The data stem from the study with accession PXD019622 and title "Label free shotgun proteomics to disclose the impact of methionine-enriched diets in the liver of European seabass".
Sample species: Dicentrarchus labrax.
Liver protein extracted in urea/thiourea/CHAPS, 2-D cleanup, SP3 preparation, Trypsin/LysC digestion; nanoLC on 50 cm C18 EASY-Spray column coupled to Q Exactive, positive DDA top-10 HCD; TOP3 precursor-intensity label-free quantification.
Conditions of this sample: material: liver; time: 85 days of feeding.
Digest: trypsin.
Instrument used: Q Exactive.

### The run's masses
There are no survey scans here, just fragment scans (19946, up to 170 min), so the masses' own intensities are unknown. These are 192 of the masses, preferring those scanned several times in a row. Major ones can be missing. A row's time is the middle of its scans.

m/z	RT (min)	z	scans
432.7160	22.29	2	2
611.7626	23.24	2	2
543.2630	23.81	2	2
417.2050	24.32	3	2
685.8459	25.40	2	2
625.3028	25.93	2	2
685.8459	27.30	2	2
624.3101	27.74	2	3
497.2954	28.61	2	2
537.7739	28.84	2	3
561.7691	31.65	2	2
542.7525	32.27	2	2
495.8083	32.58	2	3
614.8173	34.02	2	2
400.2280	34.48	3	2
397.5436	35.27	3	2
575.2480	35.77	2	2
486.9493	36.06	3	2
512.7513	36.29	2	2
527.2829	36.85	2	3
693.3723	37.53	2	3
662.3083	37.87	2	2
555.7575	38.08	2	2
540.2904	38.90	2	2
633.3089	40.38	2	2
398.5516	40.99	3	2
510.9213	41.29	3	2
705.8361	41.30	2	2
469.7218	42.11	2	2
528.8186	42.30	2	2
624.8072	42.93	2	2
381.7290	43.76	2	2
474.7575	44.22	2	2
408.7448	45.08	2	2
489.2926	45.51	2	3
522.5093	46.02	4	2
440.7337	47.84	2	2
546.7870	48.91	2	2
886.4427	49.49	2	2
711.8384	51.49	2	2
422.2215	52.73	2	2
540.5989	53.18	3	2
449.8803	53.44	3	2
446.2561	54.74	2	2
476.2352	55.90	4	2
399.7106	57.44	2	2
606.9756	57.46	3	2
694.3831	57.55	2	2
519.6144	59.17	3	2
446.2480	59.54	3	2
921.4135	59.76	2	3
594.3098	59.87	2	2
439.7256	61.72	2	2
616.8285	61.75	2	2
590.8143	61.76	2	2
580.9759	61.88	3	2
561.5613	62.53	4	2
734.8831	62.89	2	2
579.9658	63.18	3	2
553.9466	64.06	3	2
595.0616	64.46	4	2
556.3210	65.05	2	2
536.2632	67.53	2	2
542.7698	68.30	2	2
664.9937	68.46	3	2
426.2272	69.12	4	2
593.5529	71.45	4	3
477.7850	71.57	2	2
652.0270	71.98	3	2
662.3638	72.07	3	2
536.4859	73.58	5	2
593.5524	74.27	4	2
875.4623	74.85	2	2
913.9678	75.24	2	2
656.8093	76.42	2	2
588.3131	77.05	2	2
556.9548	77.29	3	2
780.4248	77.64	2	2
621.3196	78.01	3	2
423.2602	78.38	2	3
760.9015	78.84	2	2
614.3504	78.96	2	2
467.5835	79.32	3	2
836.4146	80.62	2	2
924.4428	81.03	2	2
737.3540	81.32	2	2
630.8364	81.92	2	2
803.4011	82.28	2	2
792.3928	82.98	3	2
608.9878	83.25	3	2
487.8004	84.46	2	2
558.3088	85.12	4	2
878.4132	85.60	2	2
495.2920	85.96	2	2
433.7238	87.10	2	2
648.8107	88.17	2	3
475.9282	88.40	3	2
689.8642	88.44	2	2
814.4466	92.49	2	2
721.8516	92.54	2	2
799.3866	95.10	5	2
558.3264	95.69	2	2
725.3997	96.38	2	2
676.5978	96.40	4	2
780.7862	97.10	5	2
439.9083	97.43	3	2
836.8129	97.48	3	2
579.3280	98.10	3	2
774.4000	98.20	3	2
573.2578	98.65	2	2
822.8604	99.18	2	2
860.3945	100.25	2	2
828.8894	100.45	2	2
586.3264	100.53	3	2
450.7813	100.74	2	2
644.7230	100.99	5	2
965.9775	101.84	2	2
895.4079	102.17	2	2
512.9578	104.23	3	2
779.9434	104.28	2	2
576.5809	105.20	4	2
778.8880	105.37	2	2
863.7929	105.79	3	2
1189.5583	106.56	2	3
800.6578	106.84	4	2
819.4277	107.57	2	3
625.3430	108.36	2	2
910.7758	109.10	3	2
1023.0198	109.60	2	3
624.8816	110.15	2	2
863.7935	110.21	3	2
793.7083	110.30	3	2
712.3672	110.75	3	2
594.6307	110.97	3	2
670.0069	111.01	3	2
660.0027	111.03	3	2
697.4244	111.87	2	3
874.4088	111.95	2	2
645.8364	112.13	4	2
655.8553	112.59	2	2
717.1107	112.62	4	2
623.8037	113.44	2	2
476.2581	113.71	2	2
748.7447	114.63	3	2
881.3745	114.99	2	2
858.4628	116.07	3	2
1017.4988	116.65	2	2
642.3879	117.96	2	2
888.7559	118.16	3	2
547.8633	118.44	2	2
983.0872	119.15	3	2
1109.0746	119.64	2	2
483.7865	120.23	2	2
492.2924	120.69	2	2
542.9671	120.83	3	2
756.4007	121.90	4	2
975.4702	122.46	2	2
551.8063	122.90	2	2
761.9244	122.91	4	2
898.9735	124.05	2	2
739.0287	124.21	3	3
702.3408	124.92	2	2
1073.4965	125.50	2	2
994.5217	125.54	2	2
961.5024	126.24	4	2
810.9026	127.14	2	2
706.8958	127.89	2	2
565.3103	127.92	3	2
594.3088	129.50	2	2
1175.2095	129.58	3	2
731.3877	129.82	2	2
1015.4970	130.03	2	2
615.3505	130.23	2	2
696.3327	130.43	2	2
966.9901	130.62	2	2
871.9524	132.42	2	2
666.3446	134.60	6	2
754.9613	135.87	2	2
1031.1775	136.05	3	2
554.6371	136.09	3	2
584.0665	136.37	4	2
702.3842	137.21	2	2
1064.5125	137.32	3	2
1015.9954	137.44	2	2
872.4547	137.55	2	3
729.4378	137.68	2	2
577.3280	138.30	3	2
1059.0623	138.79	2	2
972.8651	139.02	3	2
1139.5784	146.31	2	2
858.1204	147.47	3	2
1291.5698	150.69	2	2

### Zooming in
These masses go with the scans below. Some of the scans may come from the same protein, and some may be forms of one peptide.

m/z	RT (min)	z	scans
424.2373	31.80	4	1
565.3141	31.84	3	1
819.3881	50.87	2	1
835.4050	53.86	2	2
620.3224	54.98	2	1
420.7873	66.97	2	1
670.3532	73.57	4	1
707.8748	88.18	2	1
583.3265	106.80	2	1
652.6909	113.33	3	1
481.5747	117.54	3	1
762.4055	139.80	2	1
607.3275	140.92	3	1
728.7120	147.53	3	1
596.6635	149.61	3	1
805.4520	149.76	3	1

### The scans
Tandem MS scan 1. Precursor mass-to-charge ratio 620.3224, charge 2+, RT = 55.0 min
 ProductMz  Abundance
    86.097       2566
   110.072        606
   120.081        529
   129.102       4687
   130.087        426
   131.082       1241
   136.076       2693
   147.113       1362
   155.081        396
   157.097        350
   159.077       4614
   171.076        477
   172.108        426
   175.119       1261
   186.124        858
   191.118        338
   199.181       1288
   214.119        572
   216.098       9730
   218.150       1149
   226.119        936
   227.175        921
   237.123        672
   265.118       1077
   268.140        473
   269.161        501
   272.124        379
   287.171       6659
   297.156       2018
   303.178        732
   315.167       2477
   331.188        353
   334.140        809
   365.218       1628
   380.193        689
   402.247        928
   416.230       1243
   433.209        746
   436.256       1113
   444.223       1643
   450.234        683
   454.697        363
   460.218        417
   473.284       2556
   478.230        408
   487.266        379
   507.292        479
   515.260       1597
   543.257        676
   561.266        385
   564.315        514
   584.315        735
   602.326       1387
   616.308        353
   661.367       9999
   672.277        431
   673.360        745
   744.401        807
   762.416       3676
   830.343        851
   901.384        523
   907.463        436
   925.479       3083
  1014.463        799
Call: TGGVYTPGAAFAK - 99%
Annotated peaks: 147.113 -> y1 | 218.150 -> y2 | 365.218 -> y3 | 436.256 -> y4 | 507.292 -> y5 | 564.315 -> y6 | 661.367 -> y7 | 331.188 -> y7++ | 762.416 -> y8 | 925.479 -> y9 | 159.077 -> b2 | 216.098 -> b3 | 315.167 -> b4 | 478.230 -> b5 | 129.102 -> y1-H2O | 130.087 -> y1-NH3 | 744.401 -> y8-H2O | 907.463 -> y9-H2O | 297.156 -> b4-H2O | 460.218 -> b5-H2O | 561.266 -> b6-H2O | 131.082 -> a2 | 287.171 -> a4 | 450.234 -> a5 | 155.081 -> int(PG) | 157.097 -> int(GV) | 214.119 -> int(GGV) | 226.119 -> int(PGA) | 237.123 -> int(YT-CO) | 265.118 -> int(YT) | 444.223 -> int(PGAAF) | 515.260 -> int(PGAAFA) | 120.081 -> imm. F | 136.076 -> imm. Y

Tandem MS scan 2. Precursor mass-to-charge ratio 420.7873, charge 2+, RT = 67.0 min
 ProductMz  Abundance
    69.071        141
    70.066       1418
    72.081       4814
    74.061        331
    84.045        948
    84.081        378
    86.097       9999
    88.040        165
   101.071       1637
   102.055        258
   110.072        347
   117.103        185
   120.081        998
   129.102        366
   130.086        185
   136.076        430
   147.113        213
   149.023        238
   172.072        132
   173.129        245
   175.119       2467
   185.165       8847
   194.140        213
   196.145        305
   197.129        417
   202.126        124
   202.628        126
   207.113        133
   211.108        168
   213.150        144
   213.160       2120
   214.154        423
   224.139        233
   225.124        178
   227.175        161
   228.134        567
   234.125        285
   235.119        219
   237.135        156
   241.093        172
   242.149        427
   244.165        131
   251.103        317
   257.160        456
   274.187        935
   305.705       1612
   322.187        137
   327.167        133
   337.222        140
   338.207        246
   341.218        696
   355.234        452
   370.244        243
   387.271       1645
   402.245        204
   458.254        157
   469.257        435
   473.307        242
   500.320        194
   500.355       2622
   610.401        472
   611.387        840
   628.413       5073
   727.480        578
Call: LVQLLVR - 95%
Annotated peaks: 175.119 -> y1 | 274.187 -> y2 | 387.271 -> y3 | 500.355 -> y4 | 628.413 -> y5 | 727.480 -> y6 | 213.160 -> b2 | 341.218 -> b3 | 257.160 -> y2-NH3 | 370.244 -> y3-NH3 | 611.387 -> y5-NH3 | 185.165 -> a2 | 214.154 -> int(QL-CO) | 227.175 -> int(LL) | 228.134 -> int(VQ) | 242.149 -> int(QL) | 355.234 -> int(QLL) | 72.081 -> imm. V | 84.045 -> imm. Q-NH3 | 86.097 -> imm. L/I | 101.071 -> imm. Q

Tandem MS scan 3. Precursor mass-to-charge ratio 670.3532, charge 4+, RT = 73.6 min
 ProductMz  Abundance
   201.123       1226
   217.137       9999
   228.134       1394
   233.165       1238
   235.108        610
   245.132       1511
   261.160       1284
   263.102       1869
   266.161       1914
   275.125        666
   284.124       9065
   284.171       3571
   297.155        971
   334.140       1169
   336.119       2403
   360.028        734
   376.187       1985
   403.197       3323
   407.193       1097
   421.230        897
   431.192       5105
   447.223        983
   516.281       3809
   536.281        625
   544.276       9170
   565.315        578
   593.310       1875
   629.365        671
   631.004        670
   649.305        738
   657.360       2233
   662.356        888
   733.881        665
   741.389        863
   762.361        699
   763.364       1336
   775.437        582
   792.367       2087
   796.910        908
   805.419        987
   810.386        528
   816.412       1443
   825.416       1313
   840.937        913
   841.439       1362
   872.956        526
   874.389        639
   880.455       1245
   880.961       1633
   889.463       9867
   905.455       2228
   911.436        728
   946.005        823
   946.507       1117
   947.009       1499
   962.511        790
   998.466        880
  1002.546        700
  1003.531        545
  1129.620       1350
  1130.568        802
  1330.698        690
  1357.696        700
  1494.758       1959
Call: MIPADFLIPAQSQHPIRDNLHHK - 99%
Annotated peaks: 284.171 -> y2 | 421.230 -> y3 | 1129.620 -> y9 | 565.315 -> y9++ | 741.389 -> y12++ | 805.419 -> y13++ | 840.937 -> y14++ | 889.463 -> y15++ | 593.310 -> y15+++ | 946.005 -> y16++ | 631.004 -> y16+++ | 1002.546 -> y17++ | 245.132 -> b2 | 880.455 -> b16++ | 266.161 -> y2-H2O | 796.910 -> y13-NH3++ | 217.137 -> a2 | 284.124 -> int(PAD) | 297.155 -> int(PAQ) | 334.140 -> int(ADF) | 376.187 -> int(DFL) | 431.192 -> int(PADF) | 447.223 -> int(ADFL) | 544.276 -> int(PADFL) | 649.305 -> int(PAQSQH) | 657.360 -> int(PADFLI) | 841.439 -> y14++ isotope | 880.961 -> b16++ isotope | 946.507 -> y16++ isotope | 947.009 -> y16++ 2nd isotope

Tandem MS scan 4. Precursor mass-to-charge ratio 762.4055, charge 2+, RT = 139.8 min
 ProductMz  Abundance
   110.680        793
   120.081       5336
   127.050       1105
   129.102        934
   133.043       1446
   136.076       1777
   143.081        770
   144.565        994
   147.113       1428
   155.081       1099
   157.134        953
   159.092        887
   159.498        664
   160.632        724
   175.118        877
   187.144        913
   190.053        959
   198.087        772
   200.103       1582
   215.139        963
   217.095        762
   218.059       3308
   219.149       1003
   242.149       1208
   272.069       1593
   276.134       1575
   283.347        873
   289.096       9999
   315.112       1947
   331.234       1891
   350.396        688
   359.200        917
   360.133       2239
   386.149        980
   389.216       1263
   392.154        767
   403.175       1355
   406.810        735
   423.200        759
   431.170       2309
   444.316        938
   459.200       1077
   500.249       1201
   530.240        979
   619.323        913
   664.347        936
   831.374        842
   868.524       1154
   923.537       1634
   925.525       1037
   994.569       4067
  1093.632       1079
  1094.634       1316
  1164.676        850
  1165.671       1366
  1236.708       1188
Call: C(cam)GAAAVAGFFQILAK - 99%
Annotated peaks: 147.113 -> y1 | 331.234 -> y3 | 444.316 -> y4 | 923.537 -> y8 | 994.569 -> y9 | 1093.632 -> y10 | 1164.676 -> y11 | 218.059 -> b2 | 289.096 -> b3 | 360.133 -> b4 | 431.170 -> b5 | 530.240 -> b6 | 129.102 -> y1-H2O | 133.043 -> a1 | 403.175 -> a5 | 143.081 -> int(AA) | 200.103 -> int(GAA) | 242.149 -> int(QI) | 276.134 -> int(FQ) | 389.216 -> int(FQI) | 423.200 -> int(FFQ) | 120.081 -> imm. F | 1094.634 -> y10 isotope

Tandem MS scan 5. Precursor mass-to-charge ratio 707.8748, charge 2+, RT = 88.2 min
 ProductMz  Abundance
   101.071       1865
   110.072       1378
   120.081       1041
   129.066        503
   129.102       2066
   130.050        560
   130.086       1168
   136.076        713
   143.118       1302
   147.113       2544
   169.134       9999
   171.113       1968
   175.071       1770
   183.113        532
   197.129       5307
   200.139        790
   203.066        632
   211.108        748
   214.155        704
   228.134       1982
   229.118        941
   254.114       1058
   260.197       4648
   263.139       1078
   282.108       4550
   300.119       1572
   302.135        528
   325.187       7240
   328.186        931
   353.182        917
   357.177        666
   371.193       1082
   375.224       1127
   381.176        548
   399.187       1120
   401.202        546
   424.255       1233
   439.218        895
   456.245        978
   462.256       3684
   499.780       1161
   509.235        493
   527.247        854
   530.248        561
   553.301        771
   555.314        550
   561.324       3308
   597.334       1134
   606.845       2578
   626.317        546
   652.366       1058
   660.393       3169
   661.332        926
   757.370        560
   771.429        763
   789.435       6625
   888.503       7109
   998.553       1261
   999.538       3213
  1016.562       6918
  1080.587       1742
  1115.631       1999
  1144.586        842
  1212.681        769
Call: DSPVQVEVVSDLK - 99%
Annotated peaks: 147.113 -> y1 | 260.197 -> y2 | 375.224 -> y3 | 462.256 -> y4 | 561.324 -> y5 | 660.393 -> y6 | 789.435 -> y7 | 888.503 -> y8 | 1016.562 -> y9 | 1115.631 -> y10 | 1212.681 -> y11 | 606.845 -> y11++ | 203.066 -> b2 | 300.119 -> b3 | 399.187 -> b4 | 527.247 -> b5 | 626.317 -> b6 | 129.102 -> y1-H2O | 130.086 -> y1-NH3 | 771.429 -> y7-H2O | 998.553 -> y9-H2O | 999.538 -> y9-NH3 | 499.780 -> y9-H2O++ | 282.108 -> b3-H2O | 381.176 -> b4-H2O | 509.235 -> b5-H2O | 175.071 -> a2 | 371.193 -> a4 | 169.134 -> int(PV-CO) | 197.129 -> int(PV) | 200.139 -> int(VQ-CO) | 211.108 -> int(VE-H2O) | 228.134 -> int(VQ) | 229.118 -> int(VE) | 302.135 -> int(VSD) | 325.187 -> int(PVQ) | 328.186 -> int(VEV) | 357.177 -> int(QVE) | 401.202 -> int(VVSD) | 424.255 -> int(PVQV) | 456.245 -> int(VQVE) | 553.301 -> int(PVQVE) | 652.366 -> int(PVQVEV) | 101.071 -> imm. Q

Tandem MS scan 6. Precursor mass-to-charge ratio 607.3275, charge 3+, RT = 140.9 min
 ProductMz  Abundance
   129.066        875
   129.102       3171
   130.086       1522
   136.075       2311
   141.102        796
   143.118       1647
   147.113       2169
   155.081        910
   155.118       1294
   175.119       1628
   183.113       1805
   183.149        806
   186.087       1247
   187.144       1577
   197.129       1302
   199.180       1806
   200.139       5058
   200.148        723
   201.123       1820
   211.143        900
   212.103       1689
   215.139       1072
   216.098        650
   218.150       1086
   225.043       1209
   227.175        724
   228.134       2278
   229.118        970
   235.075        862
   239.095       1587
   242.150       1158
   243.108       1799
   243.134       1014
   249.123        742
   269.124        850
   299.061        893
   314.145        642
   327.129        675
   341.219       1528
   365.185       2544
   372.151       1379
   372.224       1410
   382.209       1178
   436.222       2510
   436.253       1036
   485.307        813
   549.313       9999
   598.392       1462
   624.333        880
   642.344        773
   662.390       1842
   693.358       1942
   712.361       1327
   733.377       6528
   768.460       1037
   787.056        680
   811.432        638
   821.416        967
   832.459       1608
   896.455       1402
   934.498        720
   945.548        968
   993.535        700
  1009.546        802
Call: NLINQEVLSM(ox)LLAM(ox)AK - 99%
Annotated peaks: 147.113 -> y1 | 218.150 -> y2 | 365.185 -> y3 | 436.222 -> y4 | 662.390 -> y6 | 896.455 -> y8 | 1009.546 -> y9 | 228.134 -> b2 | 341.219 -> b3 | 712.361 -> b6 | 811.432 -> b7 | 129.102 -> y1-H2O | 130.086 -> y1-NH3 | 201.123 -> y2-NH3 | 372.224 -> y4-CH4SO | 485.307 -> y5-CH4SO | 598.392 -> y6-CH4SO | 832.459 -> y8-CH4SO | 945.548 -> y9-CH4SO | 993.535 -> b9-H2O | 200.139 -> a2 | 372.151 -> int(NQE)

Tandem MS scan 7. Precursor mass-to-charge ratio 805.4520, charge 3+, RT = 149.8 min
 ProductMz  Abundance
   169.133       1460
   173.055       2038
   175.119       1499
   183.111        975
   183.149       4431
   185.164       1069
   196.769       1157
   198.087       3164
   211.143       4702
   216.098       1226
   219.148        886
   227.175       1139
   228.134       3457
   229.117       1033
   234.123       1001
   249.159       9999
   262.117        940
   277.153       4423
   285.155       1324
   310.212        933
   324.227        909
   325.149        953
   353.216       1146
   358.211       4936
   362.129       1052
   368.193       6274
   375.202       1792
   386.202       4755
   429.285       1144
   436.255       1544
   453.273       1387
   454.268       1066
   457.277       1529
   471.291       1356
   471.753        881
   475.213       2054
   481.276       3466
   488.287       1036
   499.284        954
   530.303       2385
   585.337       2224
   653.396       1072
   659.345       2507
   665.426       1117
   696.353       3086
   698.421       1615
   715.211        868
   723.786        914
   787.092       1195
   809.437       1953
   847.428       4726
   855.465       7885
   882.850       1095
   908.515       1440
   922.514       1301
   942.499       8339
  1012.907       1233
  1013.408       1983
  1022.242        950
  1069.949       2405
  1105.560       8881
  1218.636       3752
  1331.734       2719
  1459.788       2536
Call: GLNTIPLFVQLLYSPVENIQR - 99%
Annotated peaks: 175.119 -> y1 | 530.303 -> y4 | 659.345 -> y5 | 855.465 -> y7 | 942.499 -> y8 | 471.753 -> y8++ | 1105.560 -> y9 | 1218.636 -> y10 | 1331.734 -> y11 | 1459.788 -> y12 | 285.155 -> b3 | 386.202 -> b4 | 499.284 -> b5 | 368.193 -> b4-H2O | 481.276 -> b5-H2O | 471.291 -> a5 | 324.227 -> int(IPL) | 358.211 -> int(PLF) | 375.202 -> int(FVQ) | 457.277 -> int(PLFV) | 488.287 -> int(LFVQ) | 585.337 -> int(PLFVQ) | 698.421 -> int(PLFVQL)

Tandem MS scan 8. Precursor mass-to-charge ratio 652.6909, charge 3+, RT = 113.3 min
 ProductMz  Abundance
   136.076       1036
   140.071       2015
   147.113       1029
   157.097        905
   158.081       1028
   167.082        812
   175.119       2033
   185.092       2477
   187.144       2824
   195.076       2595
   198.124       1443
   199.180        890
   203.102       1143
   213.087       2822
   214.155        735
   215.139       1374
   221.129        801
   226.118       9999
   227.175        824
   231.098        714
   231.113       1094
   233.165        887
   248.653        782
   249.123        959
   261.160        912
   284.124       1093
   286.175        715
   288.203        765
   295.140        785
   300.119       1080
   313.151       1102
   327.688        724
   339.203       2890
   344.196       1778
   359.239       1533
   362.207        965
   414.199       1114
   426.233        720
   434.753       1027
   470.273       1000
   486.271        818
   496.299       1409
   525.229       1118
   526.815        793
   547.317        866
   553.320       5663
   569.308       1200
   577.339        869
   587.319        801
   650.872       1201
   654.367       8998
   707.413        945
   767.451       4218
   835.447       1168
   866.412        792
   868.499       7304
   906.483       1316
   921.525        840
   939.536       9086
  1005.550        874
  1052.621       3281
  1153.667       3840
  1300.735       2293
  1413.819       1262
Call: ETSPQLFTIATLTGHAIR - 99%
Annotated peaks: 175.119 -> y1 | 288.203 -> y2 | 359.239 -> y3 | 496.299 -> y4 | 248.653 -> y4++ | 553.320 -> y5 | 654.367 -> y6 | 327.688 -> y6++ | 767.451 -> y7 | 868.499 -> y8 | 434.753 -> y8++ | 939.536 -> y9 | 470.273 -> y9++ | 1052.621 -> y10 | 526.815 -> y10++ | 1153.667 -> y11 | 577.339 -> y11++ | 1300.735 -> y12 | 650.872 -> y12++ | 1413.819 -> y13 | 707.413 -> y13++ | 231.098 -> b2 | 921.525 -> y9-H2O | 213.087 -> b2-H2O | 300.119 -> b3-H2O | 525.229 -> b5-H2O | 203.102 -> a2 | 157.097 -> int(SP-CO) | 167.082 -> int(SP-H2O) | 185.092 -> int(SP) | 187.144 -> int(TI-CO) | 198.124 -> int(PQ-CO) | 215.139 -> int(TI) | 221.129 -> int(FT-CO) | 226.118 -> int(PQ) | 231.113 -> int(FT-H2O) | 233.165 -> int(LF-CO) | 249.123 -> int(FT) | 261.160 -> int(LF) | 286.175 -> int(TIA) | 295.140 -> int(SPQ-H2O) | 313.151 -> int(SPQ) | 339.203 -> int(PQL) | 344.196 -> int(LFT-H2O) | 362.207 -> int(LFT) | 414.199 -> int(TSPQ) | 426.233 -> int(SPQL) | 486.271 -> int(PQLF) | 587.319 -> int(PQLFT)

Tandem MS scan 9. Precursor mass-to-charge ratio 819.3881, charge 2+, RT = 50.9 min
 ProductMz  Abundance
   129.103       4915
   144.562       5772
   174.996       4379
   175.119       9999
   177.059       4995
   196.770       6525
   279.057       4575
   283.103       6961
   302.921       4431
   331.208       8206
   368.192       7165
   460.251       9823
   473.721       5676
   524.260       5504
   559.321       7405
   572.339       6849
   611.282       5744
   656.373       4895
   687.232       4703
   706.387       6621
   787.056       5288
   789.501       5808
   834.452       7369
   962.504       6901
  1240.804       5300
Call: TSMGGNQQQFVEGVR - 99%
Annotated peaks: 175.119 -> y1 | 331.208 -> y3 | 460.251 -> y4 | 559.321 -> y5 | 706.387 -> y6 | 834.452 -> y7 | 962.504 -> y8

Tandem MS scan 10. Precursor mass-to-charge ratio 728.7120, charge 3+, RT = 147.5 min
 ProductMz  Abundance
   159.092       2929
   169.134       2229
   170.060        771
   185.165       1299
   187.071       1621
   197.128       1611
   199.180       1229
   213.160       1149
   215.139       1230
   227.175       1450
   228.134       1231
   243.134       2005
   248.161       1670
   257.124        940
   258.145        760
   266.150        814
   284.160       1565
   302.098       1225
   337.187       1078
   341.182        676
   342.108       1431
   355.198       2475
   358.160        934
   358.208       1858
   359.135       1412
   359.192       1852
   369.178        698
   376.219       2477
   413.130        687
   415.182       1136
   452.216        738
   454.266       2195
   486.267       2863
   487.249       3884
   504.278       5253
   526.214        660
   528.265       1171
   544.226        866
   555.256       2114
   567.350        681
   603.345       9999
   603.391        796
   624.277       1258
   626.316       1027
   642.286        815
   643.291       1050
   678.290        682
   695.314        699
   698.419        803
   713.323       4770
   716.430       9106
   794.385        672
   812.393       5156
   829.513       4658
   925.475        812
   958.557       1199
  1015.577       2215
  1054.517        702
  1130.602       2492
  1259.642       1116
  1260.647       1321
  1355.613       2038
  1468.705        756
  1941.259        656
Call: WGDPVSAVLEDGELLVQQTK - 99%
Annotated peaks: 248.161 -> y2 | 376.219 -> y3 | 504.278 -> y4 | 603.345 -> y5 | 716.430 -> y6 | 829.513 -> y7 | 958.557 -> y8 | 1015.577 -> y9 | 1130.602 -> y10 | 1259.642 -> y11 | 359.135 -> b3 | 555.256 -> b5 | 642.286 -> b6 | 713.323 -> b7 | 812.393 -> b8 | 925.475 -> b9 | 1054.517 -> b10 | 1355.613 -> b13 | 1468.705 -> b14 | 358.208 -> y3-H2O | 359.192 -> y3-NH3 | 486.267 -> y4-H2O | 487.249 -> y4-NH3 | 698.419 -> y6-H2O | 624.277 -> b6-H2O | 695.314 -> b7-H2O | 794.385 -> b8-H2O | 169.134 -> int(PV-CO) | 185.165 -> int(VL-CO) | 187.071 -> int(GE) | 197.128 -> int(PV) | 199.180 -> int(LL-CO) | 213.160 -> int(VL) | 215.139 -> int(LE-CO) | 227.175 -> int(LL) | 228.134 -> int(VQ) | 243.134 -> int(LE) | 257.124 -> int(QQ) | 258.145 -> int(VSA) | 266.150 -> int(PVS-H2O) | 284.160 -> int(PVS) | 302.098 -> int(EDG) | 355.198 -> int(PVSA) | 358.160 -> int(LED) | 369.178 -> int(GDPV) | 415.182 -> int(LEDG) | 454.266 -> int(PVSAV) | 567.350 -> int(PVSAVL) | 159.092 -> imm. W | 1260.647 -> y11 isotope

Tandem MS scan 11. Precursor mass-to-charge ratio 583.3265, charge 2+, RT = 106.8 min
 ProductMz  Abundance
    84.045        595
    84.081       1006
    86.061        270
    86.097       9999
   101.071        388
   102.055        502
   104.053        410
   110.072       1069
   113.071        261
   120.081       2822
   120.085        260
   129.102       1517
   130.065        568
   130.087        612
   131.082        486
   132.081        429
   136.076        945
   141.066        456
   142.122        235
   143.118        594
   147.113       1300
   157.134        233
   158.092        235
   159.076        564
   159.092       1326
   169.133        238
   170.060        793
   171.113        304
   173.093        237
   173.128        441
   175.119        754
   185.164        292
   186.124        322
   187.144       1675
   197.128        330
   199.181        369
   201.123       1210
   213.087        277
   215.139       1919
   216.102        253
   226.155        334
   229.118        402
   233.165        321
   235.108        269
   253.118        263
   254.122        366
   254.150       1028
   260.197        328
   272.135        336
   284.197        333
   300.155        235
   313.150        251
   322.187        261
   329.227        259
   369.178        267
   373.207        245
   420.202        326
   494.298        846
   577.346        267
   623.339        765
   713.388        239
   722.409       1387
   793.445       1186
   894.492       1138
Call: GTLTAVESFLK - 99%
Annotated peaks: 147.113 -> y1 | 260.197 -> y2 | 494.298 -> y4 | 623.339 -> y5 | 722.409 -> y6 | 793.445 -> y7 | 894.492 -> y8 | 159.076 -> b2 | 373.207 -> b4 | 129.102 -> y1-H2O | 130.087 -> y1-NH3 | 141.066 -> b2-H2O | 254.150 -> b3-H2O | 131.082 -> a2 | 143.118 -> int(AV-CO) | 171.113 -> int(AV) | 173.093 -> int(TA) | 187.144 -> int(TL-CO) | 197.128 -> int(TL-H2O) | 201.123 -> int(VE-CO) | 215.139 -> int(TL) | 229.118 -> int(VE) | 235.108 -> int(SF) | 300.155 -> int(AVE) | 84.045 -> imm. E-H2O | 84.081 -> imm. K-NH3 | 86.097 -> imm. L/I | 102.055 -> imm. E | 120.081 -> imm. F

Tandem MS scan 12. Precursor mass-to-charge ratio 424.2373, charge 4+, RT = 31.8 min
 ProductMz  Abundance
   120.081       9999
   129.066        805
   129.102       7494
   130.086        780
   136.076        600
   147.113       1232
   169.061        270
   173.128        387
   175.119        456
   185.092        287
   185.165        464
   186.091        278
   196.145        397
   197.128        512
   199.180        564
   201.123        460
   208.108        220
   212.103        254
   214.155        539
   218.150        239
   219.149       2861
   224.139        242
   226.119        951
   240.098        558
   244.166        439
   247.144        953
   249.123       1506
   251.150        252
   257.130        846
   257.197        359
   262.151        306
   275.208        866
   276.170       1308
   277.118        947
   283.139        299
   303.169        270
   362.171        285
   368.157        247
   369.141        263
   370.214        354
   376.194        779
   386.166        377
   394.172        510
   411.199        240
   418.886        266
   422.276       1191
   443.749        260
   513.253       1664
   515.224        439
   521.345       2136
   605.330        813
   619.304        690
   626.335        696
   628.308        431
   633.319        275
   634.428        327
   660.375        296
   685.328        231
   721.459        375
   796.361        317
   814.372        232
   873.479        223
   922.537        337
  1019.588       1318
Call: VFEGNKPSNSIVFKK - 99%
Annotated peaks: 147.113 -> y1 | 275.208 -> y2 | 422.276 -> y3 | 521.345 -> y4 | 634.428 -> y5 | 721.459 -> y6 | 922.537 -> y8 | 1019.588 -> y9 | 247.144 -> b2 | 129.102 -> y1-H2O | 130.086 -> y1-NH3 | 257.197 -> y2-H2O | 219.149 -> a2 | 173.128 -> int(SI-CO) | 185.092 -> int(PS) | 201.123 -> int(SI) | 249.123 -> int(FE-CO) | 276.170 -> int(FK) | 277.118 -> int(FE) | 386.166 -> int(PSNS) | 120.081 -> imm. F

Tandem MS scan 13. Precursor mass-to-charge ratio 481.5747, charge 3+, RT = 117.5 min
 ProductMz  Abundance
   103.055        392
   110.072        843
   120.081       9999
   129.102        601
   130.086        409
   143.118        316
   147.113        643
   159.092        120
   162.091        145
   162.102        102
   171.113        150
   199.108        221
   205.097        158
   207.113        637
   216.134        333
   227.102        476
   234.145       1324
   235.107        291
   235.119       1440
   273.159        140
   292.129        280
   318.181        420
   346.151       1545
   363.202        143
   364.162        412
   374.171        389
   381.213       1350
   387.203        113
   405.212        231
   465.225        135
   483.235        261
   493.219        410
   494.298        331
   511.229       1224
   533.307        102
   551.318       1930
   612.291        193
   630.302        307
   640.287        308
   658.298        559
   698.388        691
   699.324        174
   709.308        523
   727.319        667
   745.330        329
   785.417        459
Call: HPEFFSFGLFSK - 99%
Annotated peaks: 147.113 -> y1 | 234.145 -> y2 | 381.213 -> y3 | 494.298 -> y4 | 551.318 -> y5 | 698.388 -> y6 | 785.417 -> y7 | 235.119 -> b2 | 364.162 -> b3 | 511.229 -> b4 | 658.298 -> b5 | 745.330 -> b6 | 129.102 -> y1-H2O | 130.086 -> y1-NH3 | 216.134 -> y2-H2O | 363.202 -> y3-H2O | 533.307 -> y5-H2O | 346.151 -> b3-H2O | 493.219 -> b4-H2O | 640.287 -> b5-H2O | 727.319 -> b6-H2O | 483.235 -> a4 | 630.302 -> a5 | 143.118 -> int(GL-CO) | 171.113 -> int(GL) | 199.108 -> int(PE-CO) | 205.097 -> int(FG) | 207.113 -> int(FS-CO) | 227.102 -> int(PE) | 235.107 -> int(FS) | 292.129 -> int(SFG) | 318.181 -> int(FGL) | 374.171 -> int(PEF) | 405.212 -> int(SFGL) | 110.072 -> imm. H | 120.081 -> imm. F

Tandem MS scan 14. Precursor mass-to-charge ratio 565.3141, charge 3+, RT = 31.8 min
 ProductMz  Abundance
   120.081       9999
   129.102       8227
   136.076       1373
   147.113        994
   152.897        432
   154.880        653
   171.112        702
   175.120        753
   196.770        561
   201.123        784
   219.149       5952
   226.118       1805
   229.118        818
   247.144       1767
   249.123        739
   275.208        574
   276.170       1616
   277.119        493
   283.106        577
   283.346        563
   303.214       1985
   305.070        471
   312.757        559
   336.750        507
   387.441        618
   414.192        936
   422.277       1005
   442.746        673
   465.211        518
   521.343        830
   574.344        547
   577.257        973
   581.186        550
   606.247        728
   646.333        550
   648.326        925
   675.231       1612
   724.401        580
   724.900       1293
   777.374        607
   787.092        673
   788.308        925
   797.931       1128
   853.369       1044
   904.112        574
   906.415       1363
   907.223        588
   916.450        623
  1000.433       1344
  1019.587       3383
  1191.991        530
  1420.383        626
Same neutral mass as scan 12, at another charge and at about the same time. Recurring here: scan 12's b2, y1, y2, y3, y4 and y9.
Call: VFEGNKPSNSIVFKK - 99%
Annotated peaks: 147.113 -> y1 | 275.208 -> y2 | 422.277 -> y3 | 521.343 -> y4 | 1019.587 -> y9 | 574.344 -> y10++ | 724.401 -> y13++ | 797.931 -> y14++ | 247.144 -> b2 | 129.102 -> y1-H2O | 219.149 -> a2 | 120.081 -> imm. F

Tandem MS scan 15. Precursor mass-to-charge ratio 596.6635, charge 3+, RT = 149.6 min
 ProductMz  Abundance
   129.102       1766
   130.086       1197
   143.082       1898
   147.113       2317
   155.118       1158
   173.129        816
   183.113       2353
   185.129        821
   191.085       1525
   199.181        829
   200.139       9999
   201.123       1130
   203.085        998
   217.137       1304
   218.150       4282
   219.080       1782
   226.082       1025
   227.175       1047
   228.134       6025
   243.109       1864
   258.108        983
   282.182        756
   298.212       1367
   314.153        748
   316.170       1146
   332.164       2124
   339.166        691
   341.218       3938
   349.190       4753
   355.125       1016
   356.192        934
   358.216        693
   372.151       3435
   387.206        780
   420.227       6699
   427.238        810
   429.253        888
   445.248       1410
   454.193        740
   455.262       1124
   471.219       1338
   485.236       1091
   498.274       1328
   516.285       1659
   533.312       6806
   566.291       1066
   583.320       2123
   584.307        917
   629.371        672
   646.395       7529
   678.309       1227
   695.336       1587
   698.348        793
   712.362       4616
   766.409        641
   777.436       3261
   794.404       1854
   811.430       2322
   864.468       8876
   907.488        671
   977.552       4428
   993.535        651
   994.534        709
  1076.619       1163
Against scan 6, this peptide measures about 31.99 Da lighter. The peaks in common include scan 6's b2, b3, b6, b7, y1 and y2. Shifted by that mass: scan 6's y8 to 864.468, y9 to 977.552.
Call: NLINQEVLSMLLAMAK - 99%
Annotated peaks: 147.113 -> y1 | 218.150 -> y2 | 349.190 -> y3 | 420.227 -> y4 | 533.312 -> y5 | 646.395 -> y6 | 777.436 -> y7 | 864.468 -> y8 | 977.552 -> y9 | 1076.619 -> y10 | 228.134 -> b2 | 341.218 -> b3 | 455.262 -> b4 | 583.320 -> b5 | 712.362 -> b6 | 811.430 -> b7 | 129.102 -> y1-H2O | 130.086 -> y1-NH3 | 201.123 -> y2-NH3 | 332.164 -> y3-NH3 | 516.285 -> y5-NH3 | 629.371 -> y6-NH3 | 566.291 -> b5-NH3 | 695.336 -> b6-NH3 | 794.404 -> b7-NH3 | 907.488 -> b8-NH3 | 993.535 -> b9-H2O | 200.139 -> a2 | 185.129 -> int(LA) | 191.085 -> int(SM-CO) | 199.181 -> int(LI-CO) | 203.085 -> int(AM) | 219.080 -> int(SM) | 227.175 -> int(LI) | 243.109 -> int(NQ) | 258.108 -> int(QE) | 298.212 -> int(LLA) | 316.170 -> int(LAM) | 356.192 -> int(INQ) | 358.216 -> int(MLL) | 372.151 -> int(NQE) | 387.206 -> int(LAMA) | 429.253 -> int(MLLA) | 445.248 -> int(LSML) | 471.219 -> int(NQEV) | 485.236 -> int(INQE) | 994.534 -> b9-H2O isotope

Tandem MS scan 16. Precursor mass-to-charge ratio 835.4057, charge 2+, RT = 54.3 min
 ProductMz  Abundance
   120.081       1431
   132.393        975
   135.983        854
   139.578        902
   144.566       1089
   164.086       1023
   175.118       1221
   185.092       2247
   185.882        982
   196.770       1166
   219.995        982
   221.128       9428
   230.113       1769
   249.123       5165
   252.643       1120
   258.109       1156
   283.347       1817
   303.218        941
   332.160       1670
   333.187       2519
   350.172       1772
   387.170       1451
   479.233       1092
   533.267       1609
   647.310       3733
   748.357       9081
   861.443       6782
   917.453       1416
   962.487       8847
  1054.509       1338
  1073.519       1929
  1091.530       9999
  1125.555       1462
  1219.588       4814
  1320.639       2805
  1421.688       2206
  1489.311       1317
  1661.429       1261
Call: TFTTQETITNAESAR - 99%
Annotated peaks: 175.118 -> y1 | 333.187 -> y3 | 533.267 -> y5 | 647.310 -> y6 | 748.357 -> y7 | 861.443 -> y8 | 962.487 -> y9 | 1091.530 -> y10 | 1219.588 -> y11 | 1320.639 -> y12 | 1421.688 -> y13 | 249.123 -> b2 | 350.172 -> b3 | 1073.519 -> y10-H2O | 332.160 -> b3-H2O | 221.128 -> a2 | 230.113 -> int(TQ) | 258.109 -> int(QE) | 120.081 -> imm. F

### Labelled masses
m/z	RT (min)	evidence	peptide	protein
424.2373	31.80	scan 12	VFEGNKPSNSIVFKK	gpia
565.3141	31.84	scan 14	VFEGNKPSNSIVFKK	gpia
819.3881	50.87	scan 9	TSMGGNQQQFVEGVR	Catenin beta-1 (A0A8C4HXS3)
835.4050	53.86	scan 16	TFTTQETITNAESAR	gpia
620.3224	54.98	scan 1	TGGVYTPGAAFAK	Saccharopine dehydrogenase-like oxidoreductase (A0A8C4GH44)
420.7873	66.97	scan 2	LVQLLVR	Catenin beta-1 (A0A8C4HXS3)
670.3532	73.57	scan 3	MIPADFLIPAQSQHPIRDNLHHK	gpia
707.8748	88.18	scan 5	DSPVQVEVVSDLK	Zgc:152830 (A0A8C4IL49)
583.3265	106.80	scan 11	GTLTAVESFLK	a variant or close relative of Saccharopine dehydrogenase-like oxidoreductase (A0A8C4GH44)
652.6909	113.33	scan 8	ETSPQLFTIATLTGHAIR	Zgc:152830 (A0A8C4IL49)
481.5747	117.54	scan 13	HPEFFSFGLFSK	Saccharopine dehydrogenase-like oxidoreductase (A0A8C4GH44)
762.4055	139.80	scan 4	C(cam)GAAAVAGFFQILAK	Zgc:152830 (A0A8C4IL49)
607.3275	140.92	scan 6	NLINQEVLSM(ox)LLAM(ox)AK	gpia
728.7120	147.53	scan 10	WGDPVSAVLEDGELLVQQTK	Vesicle-fusing ATPase (A0A8C4I641)
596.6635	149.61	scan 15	NLINQEVLSMLLAMAK	gpia
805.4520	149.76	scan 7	GLNTIPLFVQLLYSPVENIQR	Catenin beta-1 (A0A8C4HXS3)

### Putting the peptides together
- Scans 1, 11 and 13: 3 peptides of Saccharopine dehydrogenase-like oxidoreductase (LOC127351551, A0A8C4GH44) or of its close relatives.
- Scans 2, 7 and 9: 3 peptides of Catenin beta-1 (LOC127357703, A0A8C4HXS3). These scans cover residues 543-549, 558-572 and 599-619 of its 782 residues.
- Scans 3, 6, 12, 14, 15 and 16: 4 peptides of Glucose-6-phosphate isomerase (gpia, A0A8C4GXS2). These scans cover residues 57-72, 211-225, 400-422 and 466-480 of its 553 residues.
- Scans 4, 5 and 8: 3 peptides of Zgc:152830 (zgc:152830, A0A8C4IL49). These scans cover residues 206-218, 289-303 and 368-385 of its 517 residues.